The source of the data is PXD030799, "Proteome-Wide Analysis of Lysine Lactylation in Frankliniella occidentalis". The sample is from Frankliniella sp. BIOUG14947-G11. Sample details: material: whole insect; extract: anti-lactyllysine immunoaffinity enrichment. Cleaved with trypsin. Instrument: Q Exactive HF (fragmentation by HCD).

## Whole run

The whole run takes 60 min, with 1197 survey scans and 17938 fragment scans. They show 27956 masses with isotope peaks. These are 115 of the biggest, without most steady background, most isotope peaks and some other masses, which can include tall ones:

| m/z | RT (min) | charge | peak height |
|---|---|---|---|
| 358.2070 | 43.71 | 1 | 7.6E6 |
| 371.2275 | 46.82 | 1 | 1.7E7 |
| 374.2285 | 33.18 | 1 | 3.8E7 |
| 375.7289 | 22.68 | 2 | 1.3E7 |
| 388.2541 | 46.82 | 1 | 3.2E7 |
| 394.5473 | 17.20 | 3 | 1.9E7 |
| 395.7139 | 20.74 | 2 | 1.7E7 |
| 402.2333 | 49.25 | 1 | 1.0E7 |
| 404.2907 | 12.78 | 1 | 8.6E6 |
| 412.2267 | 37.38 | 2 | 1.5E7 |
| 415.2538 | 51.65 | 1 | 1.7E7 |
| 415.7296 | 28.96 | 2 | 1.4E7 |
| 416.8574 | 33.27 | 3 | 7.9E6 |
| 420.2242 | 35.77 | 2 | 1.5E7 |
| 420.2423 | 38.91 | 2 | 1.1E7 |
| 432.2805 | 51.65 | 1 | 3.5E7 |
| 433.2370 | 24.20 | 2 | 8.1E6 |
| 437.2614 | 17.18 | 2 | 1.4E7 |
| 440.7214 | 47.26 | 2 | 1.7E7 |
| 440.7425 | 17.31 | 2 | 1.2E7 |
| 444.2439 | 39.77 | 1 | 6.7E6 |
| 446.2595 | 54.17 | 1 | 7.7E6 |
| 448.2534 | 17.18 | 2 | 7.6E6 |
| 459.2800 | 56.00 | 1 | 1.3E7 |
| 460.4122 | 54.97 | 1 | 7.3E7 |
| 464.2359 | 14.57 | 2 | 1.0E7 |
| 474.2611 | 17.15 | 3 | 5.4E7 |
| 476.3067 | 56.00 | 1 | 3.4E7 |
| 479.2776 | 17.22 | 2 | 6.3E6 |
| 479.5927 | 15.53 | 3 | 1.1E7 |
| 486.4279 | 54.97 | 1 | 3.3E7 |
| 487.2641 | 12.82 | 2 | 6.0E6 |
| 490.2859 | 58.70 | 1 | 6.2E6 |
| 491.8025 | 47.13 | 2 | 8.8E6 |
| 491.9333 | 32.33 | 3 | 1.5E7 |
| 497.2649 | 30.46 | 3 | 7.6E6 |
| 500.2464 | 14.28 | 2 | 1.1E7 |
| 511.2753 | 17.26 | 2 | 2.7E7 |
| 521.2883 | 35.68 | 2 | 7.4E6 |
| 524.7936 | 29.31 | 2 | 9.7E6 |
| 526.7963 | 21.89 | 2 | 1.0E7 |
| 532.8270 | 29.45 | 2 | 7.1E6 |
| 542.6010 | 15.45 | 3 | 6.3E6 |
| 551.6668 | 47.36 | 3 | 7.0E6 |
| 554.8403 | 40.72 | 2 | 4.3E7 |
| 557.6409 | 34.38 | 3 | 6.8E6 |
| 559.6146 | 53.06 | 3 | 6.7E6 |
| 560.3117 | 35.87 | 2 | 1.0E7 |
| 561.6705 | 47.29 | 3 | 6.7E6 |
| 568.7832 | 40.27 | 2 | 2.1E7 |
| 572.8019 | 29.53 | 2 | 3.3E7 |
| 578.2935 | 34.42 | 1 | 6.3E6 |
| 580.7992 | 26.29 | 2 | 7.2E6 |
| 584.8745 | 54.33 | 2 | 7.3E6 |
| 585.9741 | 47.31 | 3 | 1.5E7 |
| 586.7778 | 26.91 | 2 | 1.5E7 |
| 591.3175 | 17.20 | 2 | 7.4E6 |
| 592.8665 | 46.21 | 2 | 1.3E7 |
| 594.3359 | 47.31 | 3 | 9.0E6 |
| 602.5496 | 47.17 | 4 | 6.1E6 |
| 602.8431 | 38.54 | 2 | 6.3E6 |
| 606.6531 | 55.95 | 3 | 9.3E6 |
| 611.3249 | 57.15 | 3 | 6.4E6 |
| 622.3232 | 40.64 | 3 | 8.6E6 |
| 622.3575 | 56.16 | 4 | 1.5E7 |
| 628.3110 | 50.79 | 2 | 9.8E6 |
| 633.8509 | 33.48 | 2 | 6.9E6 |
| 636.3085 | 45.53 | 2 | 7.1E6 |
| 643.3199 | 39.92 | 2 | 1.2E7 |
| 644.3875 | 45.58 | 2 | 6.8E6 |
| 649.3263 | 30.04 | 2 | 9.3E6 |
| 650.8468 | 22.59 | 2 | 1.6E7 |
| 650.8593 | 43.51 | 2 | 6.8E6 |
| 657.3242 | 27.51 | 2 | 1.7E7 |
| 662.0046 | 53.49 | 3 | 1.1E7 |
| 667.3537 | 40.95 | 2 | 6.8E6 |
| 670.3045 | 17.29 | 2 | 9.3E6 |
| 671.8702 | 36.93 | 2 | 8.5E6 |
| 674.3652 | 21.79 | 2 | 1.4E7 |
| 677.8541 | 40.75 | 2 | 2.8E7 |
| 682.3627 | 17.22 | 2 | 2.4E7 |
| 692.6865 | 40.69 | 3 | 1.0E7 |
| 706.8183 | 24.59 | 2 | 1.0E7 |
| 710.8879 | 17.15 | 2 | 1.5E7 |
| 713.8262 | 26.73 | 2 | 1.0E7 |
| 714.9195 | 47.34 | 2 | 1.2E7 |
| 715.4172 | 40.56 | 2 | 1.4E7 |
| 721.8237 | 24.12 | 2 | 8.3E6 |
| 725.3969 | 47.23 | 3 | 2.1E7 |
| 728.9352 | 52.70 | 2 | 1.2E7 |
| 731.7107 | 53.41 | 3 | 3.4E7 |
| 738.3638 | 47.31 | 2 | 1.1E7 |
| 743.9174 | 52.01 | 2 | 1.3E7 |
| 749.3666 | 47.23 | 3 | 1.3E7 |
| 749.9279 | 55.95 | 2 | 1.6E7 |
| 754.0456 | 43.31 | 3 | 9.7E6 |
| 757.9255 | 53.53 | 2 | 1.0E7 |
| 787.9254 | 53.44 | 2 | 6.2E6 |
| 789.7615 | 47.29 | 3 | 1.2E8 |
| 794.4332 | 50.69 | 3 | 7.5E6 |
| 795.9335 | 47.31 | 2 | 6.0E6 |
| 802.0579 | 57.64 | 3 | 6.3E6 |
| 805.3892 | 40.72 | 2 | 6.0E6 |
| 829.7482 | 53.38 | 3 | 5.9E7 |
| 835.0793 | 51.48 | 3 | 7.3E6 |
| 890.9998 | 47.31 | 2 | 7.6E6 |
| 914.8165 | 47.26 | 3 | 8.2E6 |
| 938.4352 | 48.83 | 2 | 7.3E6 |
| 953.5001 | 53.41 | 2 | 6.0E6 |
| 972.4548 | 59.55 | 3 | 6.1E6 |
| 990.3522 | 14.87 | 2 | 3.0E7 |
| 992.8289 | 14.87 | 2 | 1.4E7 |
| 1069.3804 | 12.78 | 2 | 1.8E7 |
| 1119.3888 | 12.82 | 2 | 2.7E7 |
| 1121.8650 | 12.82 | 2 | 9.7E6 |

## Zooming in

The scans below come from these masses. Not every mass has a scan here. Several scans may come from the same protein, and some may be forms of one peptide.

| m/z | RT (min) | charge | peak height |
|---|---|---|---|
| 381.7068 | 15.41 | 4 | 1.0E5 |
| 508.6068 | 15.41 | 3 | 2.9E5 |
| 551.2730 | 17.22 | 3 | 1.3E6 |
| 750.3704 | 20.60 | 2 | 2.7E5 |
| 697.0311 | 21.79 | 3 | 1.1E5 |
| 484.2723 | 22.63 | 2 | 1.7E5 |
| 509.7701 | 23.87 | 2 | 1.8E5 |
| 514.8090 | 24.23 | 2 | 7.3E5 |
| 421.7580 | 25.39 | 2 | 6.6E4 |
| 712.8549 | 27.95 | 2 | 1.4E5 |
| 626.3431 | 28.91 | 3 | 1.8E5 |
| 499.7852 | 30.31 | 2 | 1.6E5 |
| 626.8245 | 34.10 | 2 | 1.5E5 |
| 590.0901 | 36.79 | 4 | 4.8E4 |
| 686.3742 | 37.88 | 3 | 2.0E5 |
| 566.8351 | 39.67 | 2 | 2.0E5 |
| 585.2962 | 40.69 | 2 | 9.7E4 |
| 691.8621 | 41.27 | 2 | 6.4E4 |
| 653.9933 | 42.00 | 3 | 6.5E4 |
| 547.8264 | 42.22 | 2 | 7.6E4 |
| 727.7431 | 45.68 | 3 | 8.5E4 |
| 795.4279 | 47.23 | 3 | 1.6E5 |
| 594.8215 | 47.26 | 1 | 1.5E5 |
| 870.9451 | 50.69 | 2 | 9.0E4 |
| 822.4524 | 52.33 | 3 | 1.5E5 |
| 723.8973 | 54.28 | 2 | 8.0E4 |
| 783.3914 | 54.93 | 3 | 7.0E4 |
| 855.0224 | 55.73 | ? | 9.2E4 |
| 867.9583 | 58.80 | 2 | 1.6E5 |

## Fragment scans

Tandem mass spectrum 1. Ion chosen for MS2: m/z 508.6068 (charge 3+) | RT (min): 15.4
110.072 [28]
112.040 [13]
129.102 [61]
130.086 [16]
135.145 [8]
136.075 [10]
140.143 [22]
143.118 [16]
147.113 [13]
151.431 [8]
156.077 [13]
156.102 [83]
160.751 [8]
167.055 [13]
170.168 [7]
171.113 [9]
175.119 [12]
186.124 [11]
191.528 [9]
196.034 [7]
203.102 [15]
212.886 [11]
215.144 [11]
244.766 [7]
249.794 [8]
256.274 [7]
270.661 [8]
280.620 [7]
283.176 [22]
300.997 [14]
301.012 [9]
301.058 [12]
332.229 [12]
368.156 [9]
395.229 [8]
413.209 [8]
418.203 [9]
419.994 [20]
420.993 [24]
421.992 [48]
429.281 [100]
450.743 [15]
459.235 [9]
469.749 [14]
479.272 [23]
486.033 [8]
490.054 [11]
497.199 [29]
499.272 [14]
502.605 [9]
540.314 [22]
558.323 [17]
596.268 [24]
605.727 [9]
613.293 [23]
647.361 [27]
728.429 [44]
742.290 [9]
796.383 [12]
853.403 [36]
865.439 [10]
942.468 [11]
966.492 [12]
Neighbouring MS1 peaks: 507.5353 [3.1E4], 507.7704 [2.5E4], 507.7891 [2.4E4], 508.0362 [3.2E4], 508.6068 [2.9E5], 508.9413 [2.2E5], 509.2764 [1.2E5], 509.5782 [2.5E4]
What each peak is: y(1)+ +K at 147.113; y(3)+ +GK at 332.229; y(4)+ +P at 429.281; y(4)++ at 215.144; y(5)+ +E at 558.323; y(7)+ +GL at 728.429; y(11)++ at 647.361; b(3)+ +TEH at 368.156; b(4)+ +E at 497.199; b(5)+ +V at 596.268; b(6)+ +K[Lactyl] at 796.383; b(7)+ +G at 853.403; b(8)+ +L at 966.492; y(1)-H2O+ at 129.102; y(1)-NH3+ at 130.086; y(5)-H2O+ at 540.314; y(5)-H2O++ at 270.661; b(7)-H2O++ at 418.203; a(2)+ at 203.102; p-H2O+++ at 502.605; internal GL-CO at 143.118; internal GL at 171.113; internal GK at 186.124; internal PGK at 283.176; immonium H at 110.072
Peptide call: TEHEVK[Lactyl]GLEPGKK
Reliability: 90%

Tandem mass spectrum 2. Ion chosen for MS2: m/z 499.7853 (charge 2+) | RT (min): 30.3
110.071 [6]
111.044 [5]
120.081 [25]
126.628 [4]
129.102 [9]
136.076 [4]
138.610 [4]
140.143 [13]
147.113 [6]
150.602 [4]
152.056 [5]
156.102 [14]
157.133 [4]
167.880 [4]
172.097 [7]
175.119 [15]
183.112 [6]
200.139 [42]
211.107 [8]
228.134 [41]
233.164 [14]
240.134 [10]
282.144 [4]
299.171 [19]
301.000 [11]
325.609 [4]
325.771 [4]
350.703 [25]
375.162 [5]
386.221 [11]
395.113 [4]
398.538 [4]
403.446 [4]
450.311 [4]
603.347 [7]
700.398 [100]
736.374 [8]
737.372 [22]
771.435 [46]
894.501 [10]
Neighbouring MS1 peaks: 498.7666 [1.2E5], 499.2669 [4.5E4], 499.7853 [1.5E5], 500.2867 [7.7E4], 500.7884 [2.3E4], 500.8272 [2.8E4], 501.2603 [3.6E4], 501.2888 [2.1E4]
What each peak is: y(1)+ +R at 175.119; y(4)+ +K[Lactyl]ID at 603.347; y(5)+ +P at 700.398; y(5)++ at 350.703; y(6)+ +A at 771.435; y(6)++ at 386.221; b(2)+ +NL at 228.134; b(3)+ +A at 299.171; b(2)-NH3+ at 211.107; b(3)-NH3+ at 282.144; a(2)+ at 200.139
Peptide call: NLAPK[Lactyl]IDR
Reliability: 75%
Runners-up: something else 25%

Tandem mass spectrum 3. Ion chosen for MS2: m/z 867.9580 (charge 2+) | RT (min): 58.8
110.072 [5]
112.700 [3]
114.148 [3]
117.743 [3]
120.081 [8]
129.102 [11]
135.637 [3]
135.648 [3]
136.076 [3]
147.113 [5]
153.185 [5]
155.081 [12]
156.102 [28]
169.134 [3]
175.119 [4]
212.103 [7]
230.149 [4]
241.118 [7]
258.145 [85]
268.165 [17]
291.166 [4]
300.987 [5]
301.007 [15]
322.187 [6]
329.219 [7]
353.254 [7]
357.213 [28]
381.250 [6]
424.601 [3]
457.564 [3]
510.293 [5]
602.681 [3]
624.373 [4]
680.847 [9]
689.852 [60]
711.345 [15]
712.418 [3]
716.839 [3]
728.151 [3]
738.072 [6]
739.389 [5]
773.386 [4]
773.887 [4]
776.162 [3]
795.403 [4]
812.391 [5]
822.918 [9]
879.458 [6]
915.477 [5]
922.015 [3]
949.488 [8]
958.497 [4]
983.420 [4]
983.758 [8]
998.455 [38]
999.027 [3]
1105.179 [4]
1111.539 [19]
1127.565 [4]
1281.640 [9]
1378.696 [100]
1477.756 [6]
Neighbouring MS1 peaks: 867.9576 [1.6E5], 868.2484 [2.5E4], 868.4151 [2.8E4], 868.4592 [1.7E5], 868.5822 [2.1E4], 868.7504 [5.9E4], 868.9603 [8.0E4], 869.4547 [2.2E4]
What each peak is: y(1)+ +R at 175.119; y(2)+ +F at 322.187; y(5)+ +PYE at 711.345; y(6)+ +T at 812.391; y(8)+ +EG at 998.455; y(9)+ +I at 1111.539; y(11)+ +GL at 1281.640; y(12)+ +P at 1378.696; y(12)++ at 689.852; y(13)+ +V at 1477.756; y(13)++ at 739.389; b(2)+ +GK[Lactyl] at 258.145; b(3)+ +V at 357.213; b(6)+ +PGL at 624.373; y(12)-H2O++ at 680.847; b(2)-NH3+ at 241.118; a(2)+ at 230.149; a(3)+ at 329.219; internal PG at 155.081; internal PGL at 268.165; internal PGLI at 381.250; internal PGLIE at 510.293; immonium F at 120.081; immonium Y at 136.076
Peptide call: GK[Lactyl]VPGLIEGTPYEFR
Reliability: 90%

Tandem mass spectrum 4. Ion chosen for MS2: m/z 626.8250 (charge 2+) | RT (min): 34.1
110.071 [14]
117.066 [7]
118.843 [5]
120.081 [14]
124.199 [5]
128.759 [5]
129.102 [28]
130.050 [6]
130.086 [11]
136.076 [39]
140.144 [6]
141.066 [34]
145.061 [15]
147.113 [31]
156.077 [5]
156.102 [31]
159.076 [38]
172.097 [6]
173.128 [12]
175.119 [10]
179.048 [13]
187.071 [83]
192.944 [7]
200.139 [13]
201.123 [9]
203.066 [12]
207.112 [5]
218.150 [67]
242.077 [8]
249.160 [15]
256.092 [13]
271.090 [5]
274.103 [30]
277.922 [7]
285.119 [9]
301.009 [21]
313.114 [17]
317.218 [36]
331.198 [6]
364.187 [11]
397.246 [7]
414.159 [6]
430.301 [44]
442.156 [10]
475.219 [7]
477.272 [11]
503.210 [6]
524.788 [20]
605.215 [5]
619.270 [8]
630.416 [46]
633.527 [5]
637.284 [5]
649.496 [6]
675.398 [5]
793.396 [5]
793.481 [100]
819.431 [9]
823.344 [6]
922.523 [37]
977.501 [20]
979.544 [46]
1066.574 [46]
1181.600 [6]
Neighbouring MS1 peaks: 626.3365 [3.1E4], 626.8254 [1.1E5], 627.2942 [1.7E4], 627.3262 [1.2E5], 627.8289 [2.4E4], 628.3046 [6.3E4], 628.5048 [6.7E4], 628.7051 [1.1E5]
What each peak is: y(1)+ +K at 147.113; y(2)+ +A at 218.150; y(3)+ +V at 317.218; y(4)+ +L at 430.301; y(5)+ +K[Lactyl] at 630.416; y(6)+ +Y at 793.481; y(6)++ at 397.246; y(7)+ +E at 922.523; y(8)+ +G at 979.544; y(9)+ +S at 1066.574; y(10)+ +D at 1181.600; b(2)+ +AD at 187.071; b(3)+ +S at 274.103; b(7)+ at 823.344; y(1)-H2O+ at 129.102; y(1)-NH3+ at 130.086; y(2)-H2O+ at 200.139; y(2)-NH3+ at 201.123; y(9)-H2O++ at 524.788; b(3)-H2O+ at 256.092; b(4)-H2O+ at 313.114; b(5)-H2O+ at 442.156; b(6)-H2O+ at 605.215; a(2)+ at 159.076; internal SG-CO at 117.066; internal SG at 145.061; internal DS at 203.066; internal YK[Lactyl] at 364.187; internal YK[Lactyl]L at 477.272; immonium Y at 136.076
Peptide call: ADSGEYK[Lactyl]LVAK
Reliability: 90%

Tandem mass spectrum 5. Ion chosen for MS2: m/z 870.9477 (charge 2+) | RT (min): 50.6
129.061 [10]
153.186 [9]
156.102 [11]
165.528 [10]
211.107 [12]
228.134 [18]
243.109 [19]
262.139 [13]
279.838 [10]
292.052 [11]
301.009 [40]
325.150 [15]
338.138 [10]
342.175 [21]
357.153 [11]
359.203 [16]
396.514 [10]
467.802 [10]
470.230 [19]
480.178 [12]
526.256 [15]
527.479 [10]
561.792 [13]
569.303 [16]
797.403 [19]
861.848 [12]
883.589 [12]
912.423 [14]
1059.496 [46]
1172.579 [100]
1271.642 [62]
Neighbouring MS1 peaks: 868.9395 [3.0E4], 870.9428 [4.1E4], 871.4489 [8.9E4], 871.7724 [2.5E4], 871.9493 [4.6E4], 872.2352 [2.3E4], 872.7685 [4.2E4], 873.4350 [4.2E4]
What each peak is: y(2)+ +DK at 262.139; y(4)+ +TY at 526.256; y(6)+ +K[Lactyl]A at 797.403; y(7)+ +D at 912.423; y(8)+ +F at 1059.496; y(9)+ +L at 1172.579; y(10)+ +V at 1271.642; b(2)+ +LN at 228.134; b(3)+ +N at 342.175; b(4)+ +Q at 470.230; b(5)+ +V at 569.303; b(2)-NH3+ at 211.107; b(3)-NH3+ at 325.150; internal NQ at 243.109; internal NNQ at 357.153
Peptide call: LNNQVLFDK[Lactyl]ATYDK
Reliability: 90%

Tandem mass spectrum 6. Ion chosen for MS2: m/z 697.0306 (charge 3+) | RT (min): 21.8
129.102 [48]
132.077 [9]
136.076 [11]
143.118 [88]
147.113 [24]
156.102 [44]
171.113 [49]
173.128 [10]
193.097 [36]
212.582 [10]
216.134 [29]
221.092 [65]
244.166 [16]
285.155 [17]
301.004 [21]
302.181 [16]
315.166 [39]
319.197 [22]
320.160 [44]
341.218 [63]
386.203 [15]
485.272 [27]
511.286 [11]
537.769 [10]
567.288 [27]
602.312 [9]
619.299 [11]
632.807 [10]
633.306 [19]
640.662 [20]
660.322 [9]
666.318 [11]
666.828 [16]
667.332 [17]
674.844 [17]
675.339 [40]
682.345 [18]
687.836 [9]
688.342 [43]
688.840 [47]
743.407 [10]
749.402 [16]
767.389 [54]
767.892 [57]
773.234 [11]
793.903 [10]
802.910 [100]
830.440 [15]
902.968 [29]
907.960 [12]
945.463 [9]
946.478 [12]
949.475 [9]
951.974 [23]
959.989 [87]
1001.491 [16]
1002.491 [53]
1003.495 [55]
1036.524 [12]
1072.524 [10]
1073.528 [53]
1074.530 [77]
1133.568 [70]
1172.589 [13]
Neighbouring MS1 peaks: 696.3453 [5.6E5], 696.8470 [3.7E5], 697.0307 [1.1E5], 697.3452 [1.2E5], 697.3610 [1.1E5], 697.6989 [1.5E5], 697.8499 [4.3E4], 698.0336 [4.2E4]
What each peak is: y(1)+ +K at 147.113; y(3)+ +TA at 319.197; y(7)+ at 749.402; y(9)+ +EA at 949.475; y(10)+ +S at 1036.524; y(11)+ +P at 1133.568; y(11)++ at 567.288; y(15)++ at 767.389; y(16)++ +A at 802.910; y(17)++ +K[Lactyl] at 902.968; y(17)+++ at 602.312; y(18)++ +N at 959.989; b(2)+ +AV at 171.113; b(3)+ +N at 285.155; b(4)+ +K[Lactyl] at 485.272; y(1)-H2O+ at 129.102; y(16)-H2O++ at 793.903; a(2)+ at 143.118; internal NK[Lactyl]A at 386.203; y(15)++ isotope at 767.892
Peptide call: AVNK[Lactyl]AGQSKPSEASETITAK
Reliability: 90%

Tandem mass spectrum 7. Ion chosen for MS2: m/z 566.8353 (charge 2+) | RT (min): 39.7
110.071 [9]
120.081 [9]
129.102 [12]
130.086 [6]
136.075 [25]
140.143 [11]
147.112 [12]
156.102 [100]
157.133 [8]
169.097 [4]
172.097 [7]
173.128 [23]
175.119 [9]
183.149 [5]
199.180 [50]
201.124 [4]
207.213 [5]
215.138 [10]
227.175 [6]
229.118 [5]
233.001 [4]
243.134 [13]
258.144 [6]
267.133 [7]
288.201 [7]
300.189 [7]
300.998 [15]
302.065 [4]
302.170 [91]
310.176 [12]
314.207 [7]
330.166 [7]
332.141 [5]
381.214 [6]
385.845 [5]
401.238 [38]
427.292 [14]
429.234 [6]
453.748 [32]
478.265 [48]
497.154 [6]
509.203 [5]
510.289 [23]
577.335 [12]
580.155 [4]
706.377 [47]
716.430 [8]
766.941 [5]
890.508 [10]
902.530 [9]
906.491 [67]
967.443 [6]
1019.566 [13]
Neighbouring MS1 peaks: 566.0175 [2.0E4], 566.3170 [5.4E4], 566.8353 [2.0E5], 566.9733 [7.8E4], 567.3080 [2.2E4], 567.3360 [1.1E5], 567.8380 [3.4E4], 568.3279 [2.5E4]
What each peak is: y(1)+ +K at 147.112; y(2)+ +Y at 310.176; y(3)+ +A at 381.214; y(4)+ +P at 478.265; y(5)+ +V at 577.335; y(6)+ +E at 706.377; y(7)+ +K[Lactyl] at 906.491; y(7)++ at 453.748; y(8)+ +L at 1019.566; y(8)++ at 510.289; b(2)+ +LL at 227.175; b(3)+ +K[Lactyl] at 427.292; y(1)-H2O+ at 129.102; y(1)-NH3+ at 130.086; a(2)+ at 199.180; internal PA at 169.097; internal EV-CO at 201.124; internal EV at 229.118; internal K[Lactyl]E-CO at 302.170; internal LK[Lactyl] at 314.207; internal K[Lactyl]E at 330.166; internal K[Lactyl]EV at 429.234; immonium Y at 136.075
Peptide call: LLK[Lactyl]EVPAYK
Reliability: 90%

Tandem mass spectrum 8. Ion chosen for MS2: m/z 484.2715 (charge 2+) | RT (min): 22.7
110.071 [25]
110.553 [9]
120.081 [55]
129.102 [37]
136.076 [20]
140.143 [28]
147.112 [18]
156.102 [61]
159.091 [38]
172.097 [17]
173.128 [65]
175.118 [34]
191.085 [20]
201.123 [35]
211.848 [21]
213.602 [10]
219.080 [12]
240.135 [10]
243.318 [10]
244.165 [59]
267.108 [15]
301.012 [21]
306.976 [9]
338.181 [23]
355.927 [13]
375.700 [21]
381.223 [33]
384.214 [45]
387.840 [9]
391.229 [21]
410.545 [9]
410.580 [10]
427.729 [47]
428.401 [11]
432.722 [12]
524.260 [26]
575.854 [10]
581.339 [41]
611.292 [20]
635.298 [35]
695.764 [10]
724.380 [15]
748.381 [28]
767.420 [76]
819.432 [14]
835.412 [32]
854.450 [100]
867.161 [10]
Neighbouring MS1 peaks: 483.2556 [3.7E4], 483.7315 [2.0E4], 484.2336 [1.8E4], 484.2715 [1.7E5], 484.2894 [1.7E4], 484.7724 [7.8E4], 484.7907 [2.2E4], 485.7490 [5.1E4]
What each peak is: y(1)+ +K at 147.112; y(2)+ +P at 244.165; y(3)+ +H at 381.223; y(4)+ +K[Lactyl] at 581.339; y(5)+ +W at 767.420; y(5)++ at 384.214; y(6)+ +S at 854.450; y(6)++ at 427.729; b(2)+ +LS at 201.123; b(5)+ +WK[Lactyl]H at 724.380; y(1)-H2O+ at 129.102; y(5)-NH3++ at 375.700; a(2)+ at 173.128; internal K[Lactyl]H at 338.181; internal WK[Lactyl]H at 524.260; internal SWK[Lactyl]H at 611.292; immonium H at 110.071; immonium W at 159.091
Peptide call: LSWK[Lactyl]HPK
Reliability: 90%

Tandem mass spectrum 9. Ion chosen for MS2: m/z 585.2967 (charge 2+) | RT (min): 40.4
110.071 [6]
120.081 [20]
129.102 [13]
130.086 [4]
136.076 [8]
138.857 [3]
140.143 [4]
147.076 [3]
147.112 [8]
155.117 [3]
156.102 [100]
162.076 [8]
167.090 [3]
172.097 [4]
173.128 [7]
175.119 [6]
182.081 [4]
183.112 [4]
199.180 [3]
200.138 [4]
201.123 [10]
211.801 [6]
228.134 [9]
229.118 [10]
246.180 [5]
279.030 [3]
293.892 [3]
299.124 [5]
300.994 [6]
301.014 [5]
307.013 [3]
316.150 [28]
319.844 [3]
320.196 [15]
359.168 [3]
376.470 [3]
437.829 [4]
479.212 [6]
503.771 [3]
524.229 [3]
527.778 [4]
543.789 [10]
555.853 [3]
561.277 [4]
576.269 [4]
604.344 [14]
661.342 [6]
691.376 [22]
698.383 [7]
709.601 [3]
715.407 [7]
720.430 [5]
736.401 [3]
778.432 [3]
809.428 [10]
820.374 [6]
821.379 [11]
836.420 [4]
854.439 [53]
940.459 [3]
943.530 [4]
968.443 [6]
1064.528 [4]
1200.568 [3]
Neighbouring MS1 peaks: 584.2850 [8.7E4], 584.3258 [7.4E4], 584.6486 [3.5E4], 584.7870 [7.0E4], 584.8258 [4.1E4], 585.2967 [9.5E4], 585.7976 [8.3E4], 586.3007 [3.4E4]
What each peak is: y(1)+ +K at 147.112; y(2)+ +V at 246.180; y(5)+ +PNF at 604.344; y(6)+ +S at 691.376; y(7)+ +Y at 854.439; y(8)++ +K[Lactyl] at 527.778; b(2)+ +DK[Lactyl] at 316.150; b(3)+ +Y at 479.212; y(1)-H2O+ at 129.102; y(1)-NH3+ at 130.086; y(7)-H2O+ at 836.420; b(2)-NH3+ at 299.124; internal PNF at 359.168; immonium F at 120.081; immonium Y at 136.076
Peptide call: DK[Lactyl]YSPNFVK
Reliability: 75%
Runners-up: something else 25%

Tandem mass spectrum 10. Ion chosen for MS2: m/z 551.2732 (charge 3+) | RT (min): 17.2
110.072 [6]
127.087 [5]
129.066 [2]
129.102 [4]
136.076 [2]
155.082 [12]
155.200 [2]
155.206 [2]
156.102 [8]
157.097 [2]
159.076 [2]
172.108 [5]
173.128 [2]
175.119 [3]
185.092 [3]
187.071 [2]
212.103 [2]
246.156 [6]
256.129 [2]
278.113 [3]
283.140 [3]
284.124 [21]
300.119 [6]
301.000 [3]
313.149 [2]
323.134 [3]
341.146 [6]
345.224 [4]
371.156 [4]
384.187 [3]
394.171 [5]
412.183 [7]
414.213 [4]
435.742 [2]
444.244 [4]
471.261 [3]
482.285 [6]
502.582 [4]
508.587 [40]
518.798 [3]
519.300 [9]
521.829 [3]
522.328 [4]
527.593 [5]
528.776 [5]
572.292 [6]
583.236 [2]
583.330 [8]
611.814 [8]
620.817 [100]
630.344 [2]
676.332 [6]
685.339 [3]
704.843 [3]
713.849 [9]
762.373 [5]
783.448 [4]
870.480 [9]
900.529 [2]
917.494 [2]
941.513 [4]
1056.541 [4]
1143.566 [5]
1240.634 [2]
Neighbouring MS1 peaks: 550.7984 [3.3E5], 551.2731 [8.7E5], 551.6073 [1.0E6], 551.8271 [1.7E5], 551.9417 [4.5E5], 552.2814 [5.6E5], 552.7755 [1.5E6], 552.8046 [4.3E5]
What each peak is: y(1)+ +R at 175.119; y(2)+ +A at 246.156; y(3)+ +V at 345.224; y(4)+ +H at 482.285; y(5)+ +T at 583.330; y(6)+ +K[Lactyl] at 783.448; y(7)+ +S at 870.480; y(7)++ at 435.742; y(8)+ +A at 941.513; y(8)++ at 471.261; y(9)+ +D at 1056.541; y(9)++ at 528.776; y(10)+ +S at 1143.566; y(10)++ at 572.292; y(11)+ +P at 1240.634; y(11)++ at 620.817; y(12)++ +E at 685.339; y(13)++ +G at 713.849; y(14)++ +P at 762.373; y(14)+++ at 508.587; y(15)+++ +G at 527.593; b(2)+ +AG at 129.066; b(4)+ +PG at 283.140; b(5)+ +E at 412.183; y(11)-H2O++ at 611.814; y(12)-H2O++ at 676.332; y(13)-H2O++ at 704.843; b(5)-H2O+ at 394.171; a(5)+ at 384.187; internal GP-CO at 127.087; internal GP at 155.082; internal PS-CO at 157.097; internal AS at 159.076; internal PS at 185.092; internal GE at 187.071; internal GPG at 212.103; internal PGE at 284.124; internal PSD at 300.119; internal GPGE at 341.146; internal GEPS at 371.156; internal PGEPSD at 583.236; immonium H at 110.072
Peptide call: AGPGEPSDASK[Lactyl]THVAR
Reliability: 90%

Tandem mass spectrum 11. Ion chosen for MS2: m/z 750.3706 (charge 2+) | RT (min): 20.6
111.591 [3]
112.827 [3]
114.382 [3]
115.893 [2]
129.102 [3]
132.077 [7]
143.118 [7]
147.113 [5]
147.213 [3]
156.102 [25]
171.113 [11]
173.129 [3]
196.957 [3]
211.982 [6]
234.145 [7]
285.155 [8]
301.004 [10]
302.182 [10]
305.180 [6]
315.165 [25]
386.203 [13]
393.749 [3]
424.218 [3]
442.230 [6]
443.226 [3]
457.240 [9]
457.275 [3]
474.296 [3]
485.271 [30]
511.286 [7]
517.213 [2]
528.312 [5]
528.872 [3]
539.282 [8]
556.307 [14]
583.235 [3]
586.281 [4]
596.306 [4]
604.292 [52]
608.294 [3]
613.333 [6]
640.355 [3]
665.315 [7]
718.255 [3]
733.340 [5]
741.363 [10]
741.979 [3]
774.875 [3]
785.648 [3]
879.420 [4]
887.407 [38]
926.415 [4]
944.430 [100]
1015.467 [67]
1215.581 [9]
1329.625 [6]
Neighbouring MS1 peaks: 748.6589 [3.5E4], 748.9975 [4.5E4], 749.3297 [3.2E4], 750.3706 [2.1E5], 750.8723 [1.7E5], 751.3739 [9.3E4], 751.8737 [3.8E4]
What each peak is: y(1)+ +K at 147.113; y(2)+ +S at 234.145; y(3)+ +A at 305.180; y(6)+ +PSD at 604.292; y(7)+ +E at 733.340; y(9)+ +PG at 887.407; y(10)+ +G at 944.430; y(11)+ +A at 1015.467; y(12)+ +K[Lactyl] at 1215.581; y(12)++ at 608.294; y(13)+ +N at 1329.625; y(13)++ at 665.315; b(2)+ +AV at 171.113; b(3)+ +N at 285.155; b(4)+ +K[Lactyl] at 485.271; b(5)+ +A at 556.307; b(6)+ +G at 613.333; y(1)-H2O+ at 129.102; y(6)-H2O+ at 586.281; y(10)-H2O+ at 926.415; b(5)-NH3+ at 539.282; b(6)-NH3+ at 596.306; b(9)-NH3+ at 879.420; a(2)+ at 143.118; a(4)+ at 457.275; a(5)+ at 528.312; p-H2O++ at 741.363; internal NK[Lactyl] at 315.165; internal NK[Lactyl]A at 386.203; internal NK[Lactyl]AG at 443.226; internal PGEPSD at 583.235
Peptide call: AVNK[Lactyl]AGPGEPSDASK
Reliability: 90%

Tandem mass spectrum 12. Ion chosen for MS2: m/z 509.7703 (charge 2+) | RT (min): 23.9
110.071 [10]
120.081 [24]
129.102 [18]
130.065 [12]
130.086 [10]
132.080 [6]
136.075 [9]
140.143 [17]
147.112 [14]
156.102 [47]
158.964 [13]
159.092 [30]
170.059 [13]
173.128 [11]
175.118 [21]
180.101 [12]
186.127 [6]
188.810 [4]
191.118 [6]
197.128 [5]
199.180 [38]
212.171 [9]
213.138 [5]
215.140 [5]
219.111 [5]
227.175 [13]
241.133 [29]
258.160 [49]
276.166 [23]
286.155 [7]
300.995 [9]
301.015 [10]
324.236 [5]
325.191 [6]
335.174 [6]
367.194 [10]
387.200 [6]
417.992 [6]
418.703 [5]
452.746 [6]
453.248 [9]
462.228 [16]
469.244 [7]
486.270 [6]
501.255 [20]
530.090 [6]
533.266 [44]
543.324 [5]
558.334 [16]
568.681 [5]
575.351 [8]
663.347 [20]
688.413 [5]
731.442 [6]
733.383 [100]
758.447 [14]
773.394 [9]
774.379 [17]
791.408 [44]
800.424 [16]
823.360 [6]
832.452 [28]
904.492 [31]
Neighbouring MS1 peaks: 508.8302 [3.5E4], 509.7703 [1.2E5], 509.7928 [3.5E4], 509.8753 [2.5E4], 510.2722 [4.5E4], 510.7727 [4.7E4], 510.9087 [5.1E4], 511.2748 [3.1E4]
What each peak is: y(1)+ +R at 175.118; y(2)+ +T at 276.166; y(4)+ +GE at 462.228; y(5)+ +A at 533.266; y(6)+ +K[Lactyl] at 733.383; y(6)++ at 367.194; y(7)+ +V at 832.452; b(2)+ +WV at 286.155; b(3)+ +K[Lactyl] at 486.270; y(3)-H2O+ at 387.200; b(3)-NH3+ at 469.244; a(2)+ at 258.160; p-NH3++ at 501.255; immonium W at 159.092
Peptide call: WVK[Lactyl]AGETR
Reliability: 75%
Runners-up: something else 25%

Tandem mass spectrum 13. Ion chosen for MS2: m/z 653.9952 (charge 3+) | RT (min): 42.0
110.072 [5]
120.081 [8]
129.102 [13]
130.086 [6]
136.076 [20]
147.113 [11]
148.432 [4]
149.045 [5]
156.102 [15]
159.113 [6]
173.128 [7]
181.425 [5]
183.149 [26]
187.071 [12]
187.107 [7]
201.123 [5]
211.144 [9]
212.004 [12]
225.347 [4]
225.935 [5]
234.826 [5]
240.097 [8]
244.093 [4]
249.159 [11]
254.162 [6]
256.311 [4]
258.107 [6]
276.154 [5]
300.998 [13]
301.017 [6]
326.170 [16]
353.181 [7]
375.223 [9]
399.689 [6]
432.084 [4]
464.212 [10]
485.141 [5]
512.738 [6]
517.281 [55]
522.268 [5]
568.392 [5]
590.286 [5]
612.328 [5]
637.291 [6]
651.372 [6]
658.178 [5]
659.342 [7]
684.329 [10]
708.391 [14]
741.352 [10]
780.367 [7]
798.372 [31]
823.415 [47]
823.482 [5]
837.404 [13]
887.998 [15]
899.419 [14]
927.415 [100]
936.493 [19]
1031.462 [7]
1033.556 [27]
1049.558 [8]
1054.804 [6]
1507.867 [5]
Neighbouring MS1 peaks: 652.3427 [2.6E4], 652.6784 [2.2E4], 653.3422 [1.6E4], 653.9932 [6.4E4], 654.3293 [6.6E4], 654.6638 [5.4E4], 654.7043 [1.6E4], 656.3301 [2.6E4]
What each peak is: y(1)+ +K at 147.113; y(2)+ +E at 276.154; y(3)+ +V at 375.223; y(5)+ +YL at 651.372; y(6)+ +G at 708.391; y(7)+ +D at 823.415; y(9)+ +PL at 1033.556; y(9)++ at 517.281; b(2)+ +RP at 254.162; b(5)+ +K[Lactyl]DD at 684.329; b(6)+ +G at 741.352; b(7)+ +G at 798.372; b(7)++ at 399.689; b(8)+ +E at 927.415; b(8)++ at 464.212; b(9)++ +P at 512.738; y(1)-H2O+ at 129.102; y(1)-NH3+ at 130.086; b(7)-H2O+ at 780.367; a(8)+ at 899.419; internal PL-CO at 183.149; internal GE at 187.071; internal PL at 211.144; internal GGE at 244.093; internal PLD at 326.170; internal PLDGYL at 659.342; immonium Y at 136.076
Peptide call: RPK[Lactyl]DDGGEPLDGYLVEK
Reliability: 90%

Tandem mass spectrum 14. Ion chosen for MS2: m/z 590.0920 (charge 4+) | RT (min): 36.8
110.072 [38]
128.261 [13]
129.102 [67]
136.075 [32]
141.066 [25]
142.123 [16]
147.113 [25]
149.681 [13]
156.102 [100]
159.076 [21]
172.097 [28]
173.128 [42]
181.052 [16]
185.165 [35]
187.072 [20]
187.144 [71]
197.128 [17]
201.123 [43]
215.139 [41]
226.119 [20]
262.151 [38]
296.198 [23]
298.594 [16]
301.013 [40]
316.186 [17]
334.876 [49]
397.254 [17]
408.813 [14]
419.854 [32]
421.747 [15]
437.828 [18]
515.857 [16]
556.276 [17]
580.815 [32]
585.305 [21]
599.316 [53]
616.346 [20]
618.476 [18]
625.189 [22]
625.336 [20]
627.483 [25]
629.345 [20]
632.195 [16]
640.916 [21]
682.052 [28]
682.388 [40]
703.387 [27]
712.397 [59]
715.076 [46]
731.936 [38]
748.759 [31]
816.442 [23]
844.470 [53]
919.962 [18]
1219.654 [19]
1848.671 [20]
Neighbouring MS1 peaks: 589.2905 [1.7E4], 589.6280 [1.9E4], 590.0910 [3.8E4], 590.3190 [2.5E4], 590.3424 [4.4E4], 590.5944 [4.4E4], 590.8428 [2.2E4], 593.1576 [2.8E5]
What each peak is: y(1)+ +K at 147.113; y(3)+ +IH at 397.254; y(5)+ +SD at 599.316; y(6)+ +I at 712.397; y(12)++ at 703.387; y(15)++ +PGK at 844.470; y(18)+++ +IDK at 682.052; y(19)+++ +V at 715.076; y(20)+++ +T at 748.759; b(2)+ +IT at 215.139; y(1)-H2O+ at 129.102; b(2)-H2O+ at 197.128; b(3)-H2O+ at 296.198; a(2)+ at 187.144; immonium H at 110.072; y(18)+++ isotope at 682.388
Peptide call: ITVIDKPGKPEGPLK[Lactyl]ISDIHK
Reliability: 40%
Runners-up: something else 60%

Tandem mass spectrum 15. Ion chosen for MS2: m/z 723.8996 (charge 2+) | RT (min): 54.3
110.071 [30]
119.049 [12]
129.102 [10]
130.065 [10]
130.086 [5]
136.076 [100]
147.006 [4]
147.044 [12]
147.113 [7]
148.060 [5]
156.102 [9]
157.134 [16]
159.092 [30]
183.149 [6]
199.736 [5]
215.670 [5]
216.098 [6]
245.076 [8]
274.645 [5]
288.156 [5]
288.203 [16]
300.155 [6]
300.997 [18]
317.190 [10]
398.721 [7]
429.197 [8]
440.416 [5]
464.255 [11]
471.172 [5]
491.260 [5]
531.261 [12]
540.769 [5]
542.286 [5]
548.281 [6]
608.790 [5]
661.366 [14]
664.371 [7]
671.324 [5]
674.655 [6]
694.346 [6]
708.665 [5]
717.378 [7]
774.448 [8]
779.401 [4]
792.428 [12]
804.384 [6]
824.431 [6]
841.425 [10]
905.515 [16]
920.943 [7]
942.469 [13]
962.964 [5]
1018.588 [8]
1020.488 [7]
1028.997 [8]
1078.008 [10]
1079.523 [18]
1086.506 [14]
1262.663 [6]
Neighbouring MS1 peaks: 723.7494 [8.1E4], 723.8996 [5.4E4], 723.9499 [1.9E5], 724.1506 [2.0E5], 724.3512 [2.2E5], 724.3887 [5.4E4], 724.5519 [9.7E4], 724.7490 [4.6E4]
What each peak is: y(1)+ +K at 147.113; y(4)+ +GM[Oxidation]I at 464.255; y(5)+ +K[Lactyl] at 664.371; y(6)+ +Q at 792.428; y(7)+ +L at 905.515; y(8)+ +L at 1018.588; y(10)+ +DE at 1262.663; b(3)+ +ALD at 300.155; b(4)+ +E at 429.197; b(5)+ +L at 542.286; y(1)-H2O+ at 129.102; y(1)-NH3+ at 130.086; a(2)+ at 157.134
Peptide call: ALDELLQK[Lactyl]GM[Oxidation]IK
Reliability: 90%

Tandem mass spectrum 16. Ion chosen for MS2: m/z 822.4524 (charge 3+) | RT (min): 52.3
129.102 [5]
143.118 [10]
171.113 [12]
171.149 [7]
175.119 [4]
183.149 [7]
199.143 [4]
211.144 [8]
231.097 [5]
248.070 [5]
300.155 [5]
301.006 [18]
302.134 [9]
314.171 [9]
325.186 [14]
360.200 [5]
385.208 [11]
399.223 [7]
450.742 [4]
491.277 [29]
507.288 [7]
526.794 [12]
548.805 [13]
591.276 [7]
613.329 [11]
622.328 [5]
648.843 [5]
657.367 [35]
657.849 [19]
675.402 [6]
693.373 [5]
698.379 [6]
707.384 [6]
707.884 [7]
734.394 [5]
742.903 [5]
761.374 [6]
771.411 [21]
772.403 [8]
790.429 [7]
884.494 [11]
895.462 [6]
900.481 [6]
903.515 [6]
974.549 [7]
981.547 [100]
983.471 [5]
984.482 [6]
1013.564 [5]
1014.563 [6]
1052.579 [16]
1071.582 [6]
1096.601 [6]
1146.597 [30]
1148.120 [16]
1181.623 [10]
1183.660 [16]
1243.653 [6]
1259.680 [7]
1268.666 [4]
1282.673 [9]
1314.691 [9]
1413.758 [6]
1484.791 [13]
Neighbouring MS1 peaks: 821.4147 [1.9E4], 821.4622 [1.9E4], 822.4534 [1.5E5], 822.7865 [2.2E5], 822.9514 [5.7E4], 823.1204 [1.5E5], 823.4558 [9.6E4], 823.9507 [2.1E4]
What each peak is: -
Peptide call: unknown

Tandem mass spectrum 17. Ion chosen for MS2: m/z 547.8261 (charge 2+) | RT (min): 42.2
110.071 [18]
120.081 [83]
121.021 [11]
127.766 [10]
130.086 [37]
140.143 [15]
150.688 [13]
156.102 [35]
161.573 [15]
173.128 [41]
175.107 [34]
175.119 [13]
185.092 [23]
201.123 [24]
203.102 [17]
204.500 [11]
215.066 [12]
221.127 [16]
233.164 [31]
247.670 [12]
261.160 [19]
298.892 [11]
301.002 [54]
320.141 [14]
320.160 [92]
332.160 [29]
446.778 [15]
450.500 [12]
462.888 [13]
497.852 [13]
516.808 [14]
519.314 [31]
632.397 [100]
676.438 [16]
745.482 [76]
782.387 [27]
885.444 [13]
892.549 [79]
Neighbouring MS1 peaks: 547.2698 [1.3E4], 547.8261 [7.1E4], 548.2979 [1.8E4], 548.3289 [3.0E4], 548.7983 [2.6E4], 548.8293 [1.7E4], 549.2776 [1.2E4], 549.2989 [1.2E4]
What each peak is: y(4)+ at 519.314; y(5)+ +L at 632.397; y(6)+ +I at 745.482; y(7)+ +F at 892.549; y(7)++ at 446.778; b(2)+ +TT at 203.102; y(1)-NH3+ at 130.086; y(2)-NH3+ at 201.123; b(2)-H2O+ at 185.092; b(3)-H2O+ at 332.160; a(2)+ at 175.107; internal FI-CO at 233.164; internal FI at 261.160; immonium F at 120.081
Peptide call: TTFILTK[Lactyl]AK
Reliability: 65%
Runners-up: TTFILTKAK[Lactyl] 25%
Positional isomers that this scan does not fully resolve.

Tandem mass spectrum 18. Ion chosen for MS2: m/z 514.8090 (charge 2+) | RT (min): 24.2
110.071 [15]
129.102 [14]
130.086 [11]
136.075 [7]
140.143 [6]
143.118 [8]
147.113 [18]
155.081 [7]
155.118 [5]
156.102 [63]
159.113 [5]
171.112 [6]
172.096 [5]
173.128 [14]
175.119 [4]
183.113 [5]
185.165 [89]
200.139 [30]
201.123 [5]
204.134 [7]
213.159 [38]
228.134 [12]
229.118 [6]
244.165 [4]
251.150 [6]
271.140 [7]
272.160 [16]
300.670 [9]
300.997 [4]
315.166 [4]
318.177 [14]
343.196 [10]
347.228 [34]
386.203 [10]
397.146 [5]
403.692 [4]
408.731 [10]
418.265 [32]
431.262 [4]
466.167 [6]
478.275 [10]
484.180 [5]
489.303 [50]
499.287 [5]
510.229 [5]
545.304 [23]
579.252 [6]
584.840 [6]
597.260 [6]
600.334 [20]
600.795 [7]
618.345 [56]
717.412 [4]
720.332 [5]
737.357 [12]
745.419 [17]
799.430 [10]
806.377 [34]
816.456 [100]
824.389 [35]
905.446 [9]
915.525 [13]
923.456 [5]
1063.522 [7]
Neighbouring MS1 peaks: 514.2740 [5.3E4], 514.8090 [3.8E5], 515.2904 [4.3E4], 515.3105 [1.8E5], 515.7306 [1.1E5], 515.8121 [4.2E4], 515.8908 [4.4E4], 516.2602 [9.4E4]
What each peak is: y(1)+ +K at 147.113; y(2)+ +G at 204.134; y(3)+ +N at 318.177; y(4)+ +I at 431.262; y(5)+ +N at 545.304; y(6)+ +K[Lactyl] at 745.419; y(7)+ +A at 816.456; y(7)++ at 408.731; y(8)+ +V at 915.525; b(2)+ +LV at 213.159; y(1)-H2O+ at 129.102; y(1)-NH3+ at 130.086; y(7)-NH3+ at 799.430; a(2)+ at 185.165; internal AK[Lactyl]N at 386.203; internal AK[Lactyl]NI at 499.287
Peptide call: LVAK[Lactyl]NINGK
Reliability: 90%

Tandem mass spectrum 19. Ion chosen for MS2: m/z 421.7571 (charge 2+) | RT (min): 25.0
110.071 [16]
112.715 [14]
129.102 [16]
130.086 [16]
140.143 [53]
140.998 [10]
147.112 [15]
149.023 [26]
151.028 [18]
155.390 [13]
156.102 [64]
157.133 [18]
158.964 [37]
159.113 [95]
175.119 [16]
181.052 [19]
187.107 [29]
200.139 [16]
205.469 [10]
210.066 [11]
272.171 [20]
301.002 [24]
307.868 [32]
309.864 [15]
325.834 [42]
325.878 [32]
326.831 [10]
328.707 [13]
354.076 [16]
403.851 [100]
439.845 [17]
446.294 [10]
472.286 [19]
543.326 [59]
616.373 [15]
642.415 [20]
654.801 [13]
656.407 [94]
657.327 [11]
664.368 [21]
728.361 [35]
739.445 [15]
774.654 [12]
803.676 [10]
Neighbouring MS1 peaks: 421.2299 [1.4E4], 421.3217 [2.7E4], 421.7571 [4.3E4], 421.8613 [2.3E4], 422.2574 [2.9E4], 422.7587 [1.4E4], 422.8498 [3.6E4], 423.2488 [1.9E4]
What each peak is: y(1)+ +R at 175.119; y(2)+ +P at 272.171; y(3)+ +K[Lactyl] at 472.286; y(4)+ +A at 543.326; y(5)+ +I at 656.407; y(5)++ at 328.707; b(2)+ +SV at 187.107; a(2)+ at 159.113
Peptide call: SVIAK[Lactyl]PR
Reliability: 75%
Runners-up: something else 25%

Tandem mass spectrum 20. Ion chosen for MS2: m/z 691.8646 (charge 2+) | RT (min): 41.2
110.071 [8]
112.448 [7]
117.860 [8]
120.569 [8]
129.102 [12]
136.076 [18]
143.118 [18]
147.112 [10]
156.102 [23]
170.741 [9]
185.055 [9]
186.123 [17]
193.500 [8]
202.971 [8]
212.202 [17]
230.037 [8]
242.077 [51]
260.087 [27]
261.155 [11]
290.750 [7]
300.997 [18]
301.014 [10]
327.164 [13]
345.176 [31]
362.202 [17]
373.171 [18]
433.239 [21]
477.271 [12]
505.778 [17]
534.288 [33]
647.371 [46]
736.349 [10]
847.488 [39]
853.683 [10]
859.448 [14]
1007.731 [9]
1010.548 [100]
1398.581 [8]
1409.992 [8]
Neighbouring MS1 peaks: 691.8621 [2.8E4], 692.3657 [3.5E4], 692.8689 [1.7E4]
What each peak is: y(1)+ +K at 147.112; y(2)+ +N at 261.155; y(3)+ +T at 362.202; y(4)+ +A at 433.239; y(5)+ +T at 534.288; y(6)+ +I at 647.371; y(7)+ +K[Lactyl] at 847.488; y(8)+ +Y at 1010.548; y(8)++ at 505.778; b(3)+ +DSG at 260.087; b(4)+ +I at 373.171; b(6)+ +YK[Lactyl] at 736.349; y(1)-H2O+ at 129.102; y(3)-NH3+ at 345.176; b(2)-H2O+ at 185.055; b(3)-H2O+ at 242.077; internal IYK[Lactyl] at 477.271; immonium Y at 136.076
Peptide call: DSGIYK[Lactyl]ITATNK
Reliability: 90%

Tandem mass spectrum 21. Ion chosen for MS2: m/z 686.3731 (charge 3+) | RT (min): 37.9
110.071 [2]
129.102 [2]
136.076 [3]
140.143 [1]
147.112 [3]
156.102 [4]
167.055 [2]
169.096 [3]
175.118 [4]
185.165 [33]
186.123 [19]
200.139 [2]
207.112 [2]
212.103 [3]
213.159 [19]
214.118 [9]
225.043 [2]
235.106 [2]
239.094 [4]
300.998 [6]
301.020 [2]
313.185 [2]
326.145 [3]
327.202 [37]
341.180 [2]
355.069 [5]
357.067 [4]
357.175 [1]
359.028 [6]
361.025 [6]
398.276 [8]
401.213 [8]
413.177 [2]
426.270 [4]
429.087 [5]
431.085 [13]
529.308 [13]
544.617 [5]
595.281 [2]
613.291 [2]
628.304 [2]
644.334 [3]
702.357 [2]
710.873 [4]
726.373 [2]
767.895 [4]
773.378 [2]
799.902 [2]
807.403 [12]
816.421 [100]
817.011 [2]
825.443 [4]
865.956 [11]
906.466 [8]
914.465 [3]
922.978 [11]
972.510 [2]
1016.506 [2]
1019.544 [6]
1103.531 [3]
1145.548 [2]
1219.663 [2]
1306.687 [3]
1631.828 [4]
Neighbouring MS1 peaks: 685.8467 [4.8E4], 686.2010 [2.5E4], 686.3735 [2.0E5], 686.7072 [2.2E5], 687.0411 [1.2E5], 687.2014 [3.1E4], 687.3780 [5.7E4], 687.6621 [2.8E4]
What each peak is: y(1)+ +R at 175.118; y(3)+ +PE at 401.213; y(4)+ +K at 529.308; y(5)+ +D at 644.334; y(6)+ +Y at 807.403; y(7)+ +V at 906.466; y(8)+ +L at 1019.544; y(9)+ +K[Lactyl] at 1219.663; y(10)+ +S at 1306.687; y(11)++ +N at 710.873; y(12)++ +N at 767.895; y(13)+ +P at 1631.828; y(13)++ at 816.421; y(14)++ +V at 865.956; y(15)++ +N at 922.978; y(16)++ +V at 972.510; b(2)+ +IV at 213.159; b(3)+ +N at 327.202; b(4)+ +V at 426.270; y(11)-NH3++ at 702.357; y(15)-NH3++ at 914.465; a(2)+ at 185.165; a(4)+ at 398.276; internal VN-CO at 186.123; internal PN at 212.103; internal VN at 214.118; internal VNV at 313.185; internal PNN at 326.145; internal DKP at 341.180; internal PNNS at 413.177; internal PNNSK[Lactyl] at 613.291; internal PNNSK[Lactyl]L at 726.373; immonium Y at 136.076
Peptide call: IVNVPNNSK[Lactyl]LVYDKPER
Reliability: 90%

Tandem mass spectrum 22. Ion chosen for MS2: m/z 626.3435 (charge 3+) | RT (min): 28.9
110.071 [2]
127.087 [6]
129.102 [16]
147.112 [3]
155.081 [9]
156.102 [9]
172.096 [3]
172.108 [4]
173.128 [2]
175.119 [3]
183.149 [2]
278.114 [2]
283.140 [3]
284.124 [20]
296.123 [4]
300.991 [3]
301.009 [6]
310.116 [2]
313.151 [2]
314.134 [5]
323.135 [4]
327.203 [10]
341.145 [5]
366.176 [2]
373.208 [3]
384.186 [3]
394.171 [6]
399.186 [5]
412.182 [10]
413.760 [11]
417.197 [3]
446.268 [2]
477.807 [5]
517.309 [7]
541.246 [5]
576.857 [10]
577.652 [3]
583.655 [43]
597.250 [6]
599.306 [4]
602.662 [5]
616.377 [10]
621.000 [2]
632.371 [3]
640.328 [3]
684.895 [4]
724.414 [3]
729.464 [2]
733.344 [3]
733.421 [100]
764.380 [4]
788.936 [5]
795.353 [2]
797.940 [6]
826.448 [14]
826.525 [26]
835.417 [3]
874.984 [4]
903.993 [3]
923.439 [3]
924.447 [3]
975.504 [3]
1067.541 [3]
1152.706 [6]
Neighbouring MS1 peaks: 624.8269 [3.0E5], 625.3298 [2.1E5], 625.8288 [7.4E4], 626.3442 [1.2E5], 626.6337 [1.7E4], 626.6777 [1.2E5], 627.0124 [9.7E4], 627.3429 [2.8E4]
What each peak is: y(1)+ +R at 175.119; y(3)+ +K[Lactyl]A at 446.268; y(4)+ +A at 517.309; y(5)+ +V at 616.377; y(6)+ +I at 729.464; y(7)++ +P at 413.760; y(8)++ +K at 477.807; y(10)+ +PT at 1152.706; y(10)++ at 576.857; y(12)++ +SE at 684.895; y(13)++ +P at 733.421; y(14)++ +E at 797.940; y(15)++ +G at 826.448; y(16)++ +P at 874.984; y(16)+++ at 583.655; y(17)+++ +G at 602.662; b(4)+ at 283.140; b(5)+ +E at 412.182; y(11)-H2O++ at 632.371; y(13)-H2O++ at 724.414; y(14)-H2O++ at 788.936; b(5)-H2O+ at 394.171; a(5)+ at 384.186; internal GP-CO at 127.087; internal GP at 155.081; internal PGE at 284.124; internal EPS-H2O at 296.123; internal EPS at 314.134; internal PTK at 327.203; internal GPGE at 341.145; internal PGEPSE at 597.250; internal PSEPTK at 640.328
Peptide call: AGPGEPSEPTKPIVAK[Lactyl]AR
Reliability: 85%
Runners-up: something else 15%

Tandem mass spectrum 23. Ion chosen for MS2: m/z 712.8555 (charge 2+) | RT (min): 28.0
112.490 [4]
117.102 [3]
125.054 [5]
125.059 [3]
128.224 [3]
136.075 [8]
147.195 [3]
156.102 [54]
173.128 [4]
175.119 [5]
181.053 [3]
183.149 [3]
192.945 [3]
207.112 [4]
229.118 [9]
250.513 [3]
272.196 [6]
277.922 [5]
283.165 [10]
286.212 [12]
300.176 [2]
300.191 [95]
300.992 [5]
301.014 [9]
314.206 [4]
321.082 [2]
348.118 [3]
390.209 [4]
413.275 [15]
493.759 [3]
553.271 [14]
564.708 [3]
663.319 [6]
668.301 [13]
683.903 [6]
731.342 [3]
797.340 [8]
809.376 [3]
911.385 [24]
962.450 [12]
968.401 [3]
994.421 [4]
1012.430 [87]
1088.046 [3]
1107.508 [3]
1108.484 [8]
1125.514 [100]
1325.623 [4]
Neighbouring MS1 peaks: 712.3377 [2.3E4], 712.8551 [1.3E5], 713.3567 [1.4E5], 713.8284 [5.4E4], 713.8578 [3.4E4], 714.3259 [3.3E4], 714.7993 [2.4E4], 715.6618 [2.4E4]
What each peak is: y(1)+ +R at 175.119; y(3)+ +NT at 390.209; y(4)+ +Y at 553.271; y(5)+ +D at 668.301; y(6)+ +E at 797.340; y(7)+ +N at 911.385; y(8)+ +T at 1012.430; y(9)+ +I at 1125.514; y(10)+ +K[Lactyl] at 1325.623; y(10)++ at 663.319; b(2)+ +VK[Lactyl] at 300.191; b(3)+ +I at 413.275; y(8)-H2O+ at 994.421; y(9)-H2O+ at 1107.508; y(9)-NH3+ at 1108.484; b(2)-NH3+ at 283.165; a(2)+ at 272.196; internal K[Lactyl]I-CO at 286.212; internal K[Lactyl]I at 314.206; immonium Y at 136.075
Peptide call: VK[Lactyl]ITNEDYNTR
Reliability: 90%

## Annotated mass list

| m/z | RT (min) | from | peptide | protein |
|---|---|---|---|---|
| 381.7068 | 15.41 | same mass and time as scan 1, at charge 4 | TEHEVK[Lactyl]GLEPGKK | Twitchin isoform X2 (A0A9C6X3R7) |
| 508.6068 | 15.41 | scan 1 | TEHEVK[Lactyl]GLEPGKK | Twitchin isoform X2 (A0A9C6X3R7) |
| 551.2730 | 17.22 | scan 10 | AGPGEPSDASK[Lactyl]THVAR | Twitchin isoform X2 (A0A9C6X3R7) |
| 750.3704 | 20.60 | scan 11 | AVNK[Lactyl]AGPGEPSDASK | Twitchin isoform X2 (A0A9C6X3R7) |
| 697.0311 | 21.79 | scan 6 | AVNK[Lactyl]AGQSKPSEASETITAK | Twitchin isoform X2 (A0A9C6X3R7) |
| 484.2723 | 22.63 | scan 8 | LSWK[Lactyl]HPK | Twitchin isoform X2 (A0A9C6X3R7) |
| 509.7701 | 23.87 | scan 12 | WVK[Lactyl]AGETR (uncertain) | Twitchin isoform X2 (A0A9C6X3R7), if the peptide is right |
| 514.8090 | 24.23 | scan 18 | LVAK[Lactyl]NINGK | Twitchin isoform X2 (A0A9C6X3R7) |
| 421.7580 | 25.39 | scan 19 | SVIAK[Lactyl]PR (uncertain) | Twitchin isoform X2 (A0A9C6X3R7), if the peptide is right |
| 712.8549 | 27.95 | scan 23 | VK[Lactyl]ITNEDYNTR | Twitchin isoform X2 (A0A9C6X3R7) |
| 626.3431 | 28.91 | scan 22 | AGPGEPSEPTKPIVAK[Lactyl]AR | Twitchin isoform X2 (A0A9C6X3R7) |
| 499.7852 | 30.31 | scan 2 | NLAPK[Lactyl]IDR (uncertain) | Twitchin isoform X2 (A0A9C6X3R7), if the peptide is right |
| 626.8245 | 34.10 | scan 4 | ADSGEYK[Lactyl]LVAK | Twitchin isoform X2 (A0A9C6X3R7) |
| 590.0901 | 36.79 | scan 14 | ITVIDKPGKPEGPLK[Lactyl]ISDIHK (only a guess) | Twitchin isoform X2 (A0A9C6X3R7), if the peptide is right |
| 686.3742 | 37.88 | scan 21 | IVNVPNNSK[Lactyl]LVYDKPER | Twitchin isoform X2 (A0A9C6X3R7) |
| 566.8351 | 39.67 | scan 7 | LLK[Lactyl]EVPAYK | 40S ribosomal protein S25 (A0A6J1TN04) |
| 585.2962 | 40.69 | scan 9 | DK[Lactyl]YSPNFVK (uncertain) | Twitchin isoform X2 (A0A9C6X3R7), if the peptide is right |
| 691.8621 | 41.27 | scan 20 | DSGIYK[Lactyl]ITATNK | Twitchin isoform X2 (A0A9C6X3R7) |
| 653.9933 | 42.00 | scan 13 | RPK[Lactyl]DDGGEPLDGYLVEK | Twitchin isoform X2 (A0A9C6X3R7) |
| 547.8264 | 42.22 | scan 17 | TTFILTK[Lactyl]AK (site uncertain) | Twitchin isoform X2 (A0A9C6X3R7) |
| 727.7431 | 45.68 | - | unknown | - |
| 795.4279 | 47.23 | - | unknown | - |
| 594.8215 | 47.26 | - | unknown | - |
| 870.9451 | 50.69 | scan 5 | LNNQVLFDK[Lactyl]ATYDK | 40S ribosomal protein S25 (A0A6J1TN04) |
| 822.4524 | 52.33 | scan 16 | unknown | - |
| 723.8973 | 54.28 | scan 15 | ALDELLQK[Lactyl]GM[Oxidation]IK | 40S ribosomal protein S25 (A0A6J1TN04) |
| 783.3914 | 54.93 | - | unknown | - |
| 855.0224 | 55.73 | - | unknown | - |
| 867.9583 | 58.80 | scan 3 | GK[Lactyl]VPGLIEGTPYEFR | Twitchin isoform X2 (A0A9C6X3R7) |

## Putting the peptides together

- Scans 1, 3, 4, 6, 8, 10, 11, 13, 17, 18, 20, 21, 22 and 23: 14 peptides of Twitchin isoform X2 (LOC113201767, A0A9C6X3R7, Frankliniella occidentalis). These scans cover residues 3262-3279, 3434-3446, 3932-3940, 4146-4165, 4515-4531, 4533-4544, 4583-4599, 5310-5324, 5327-5346, 5399-5409, 5418-5433 and 5757-5763 of its 6065 residues. Scans 2, 9, 12, 14 and 19 may belong here too.
- Scans 5, 7 and 15: 3 peptides of 40S ribosomal protein S25 (LOC113216646, A0A6J1TN04, Frankliniella occidentalis). These scans cover residues 44-66 and 87-98 of its 119 residues.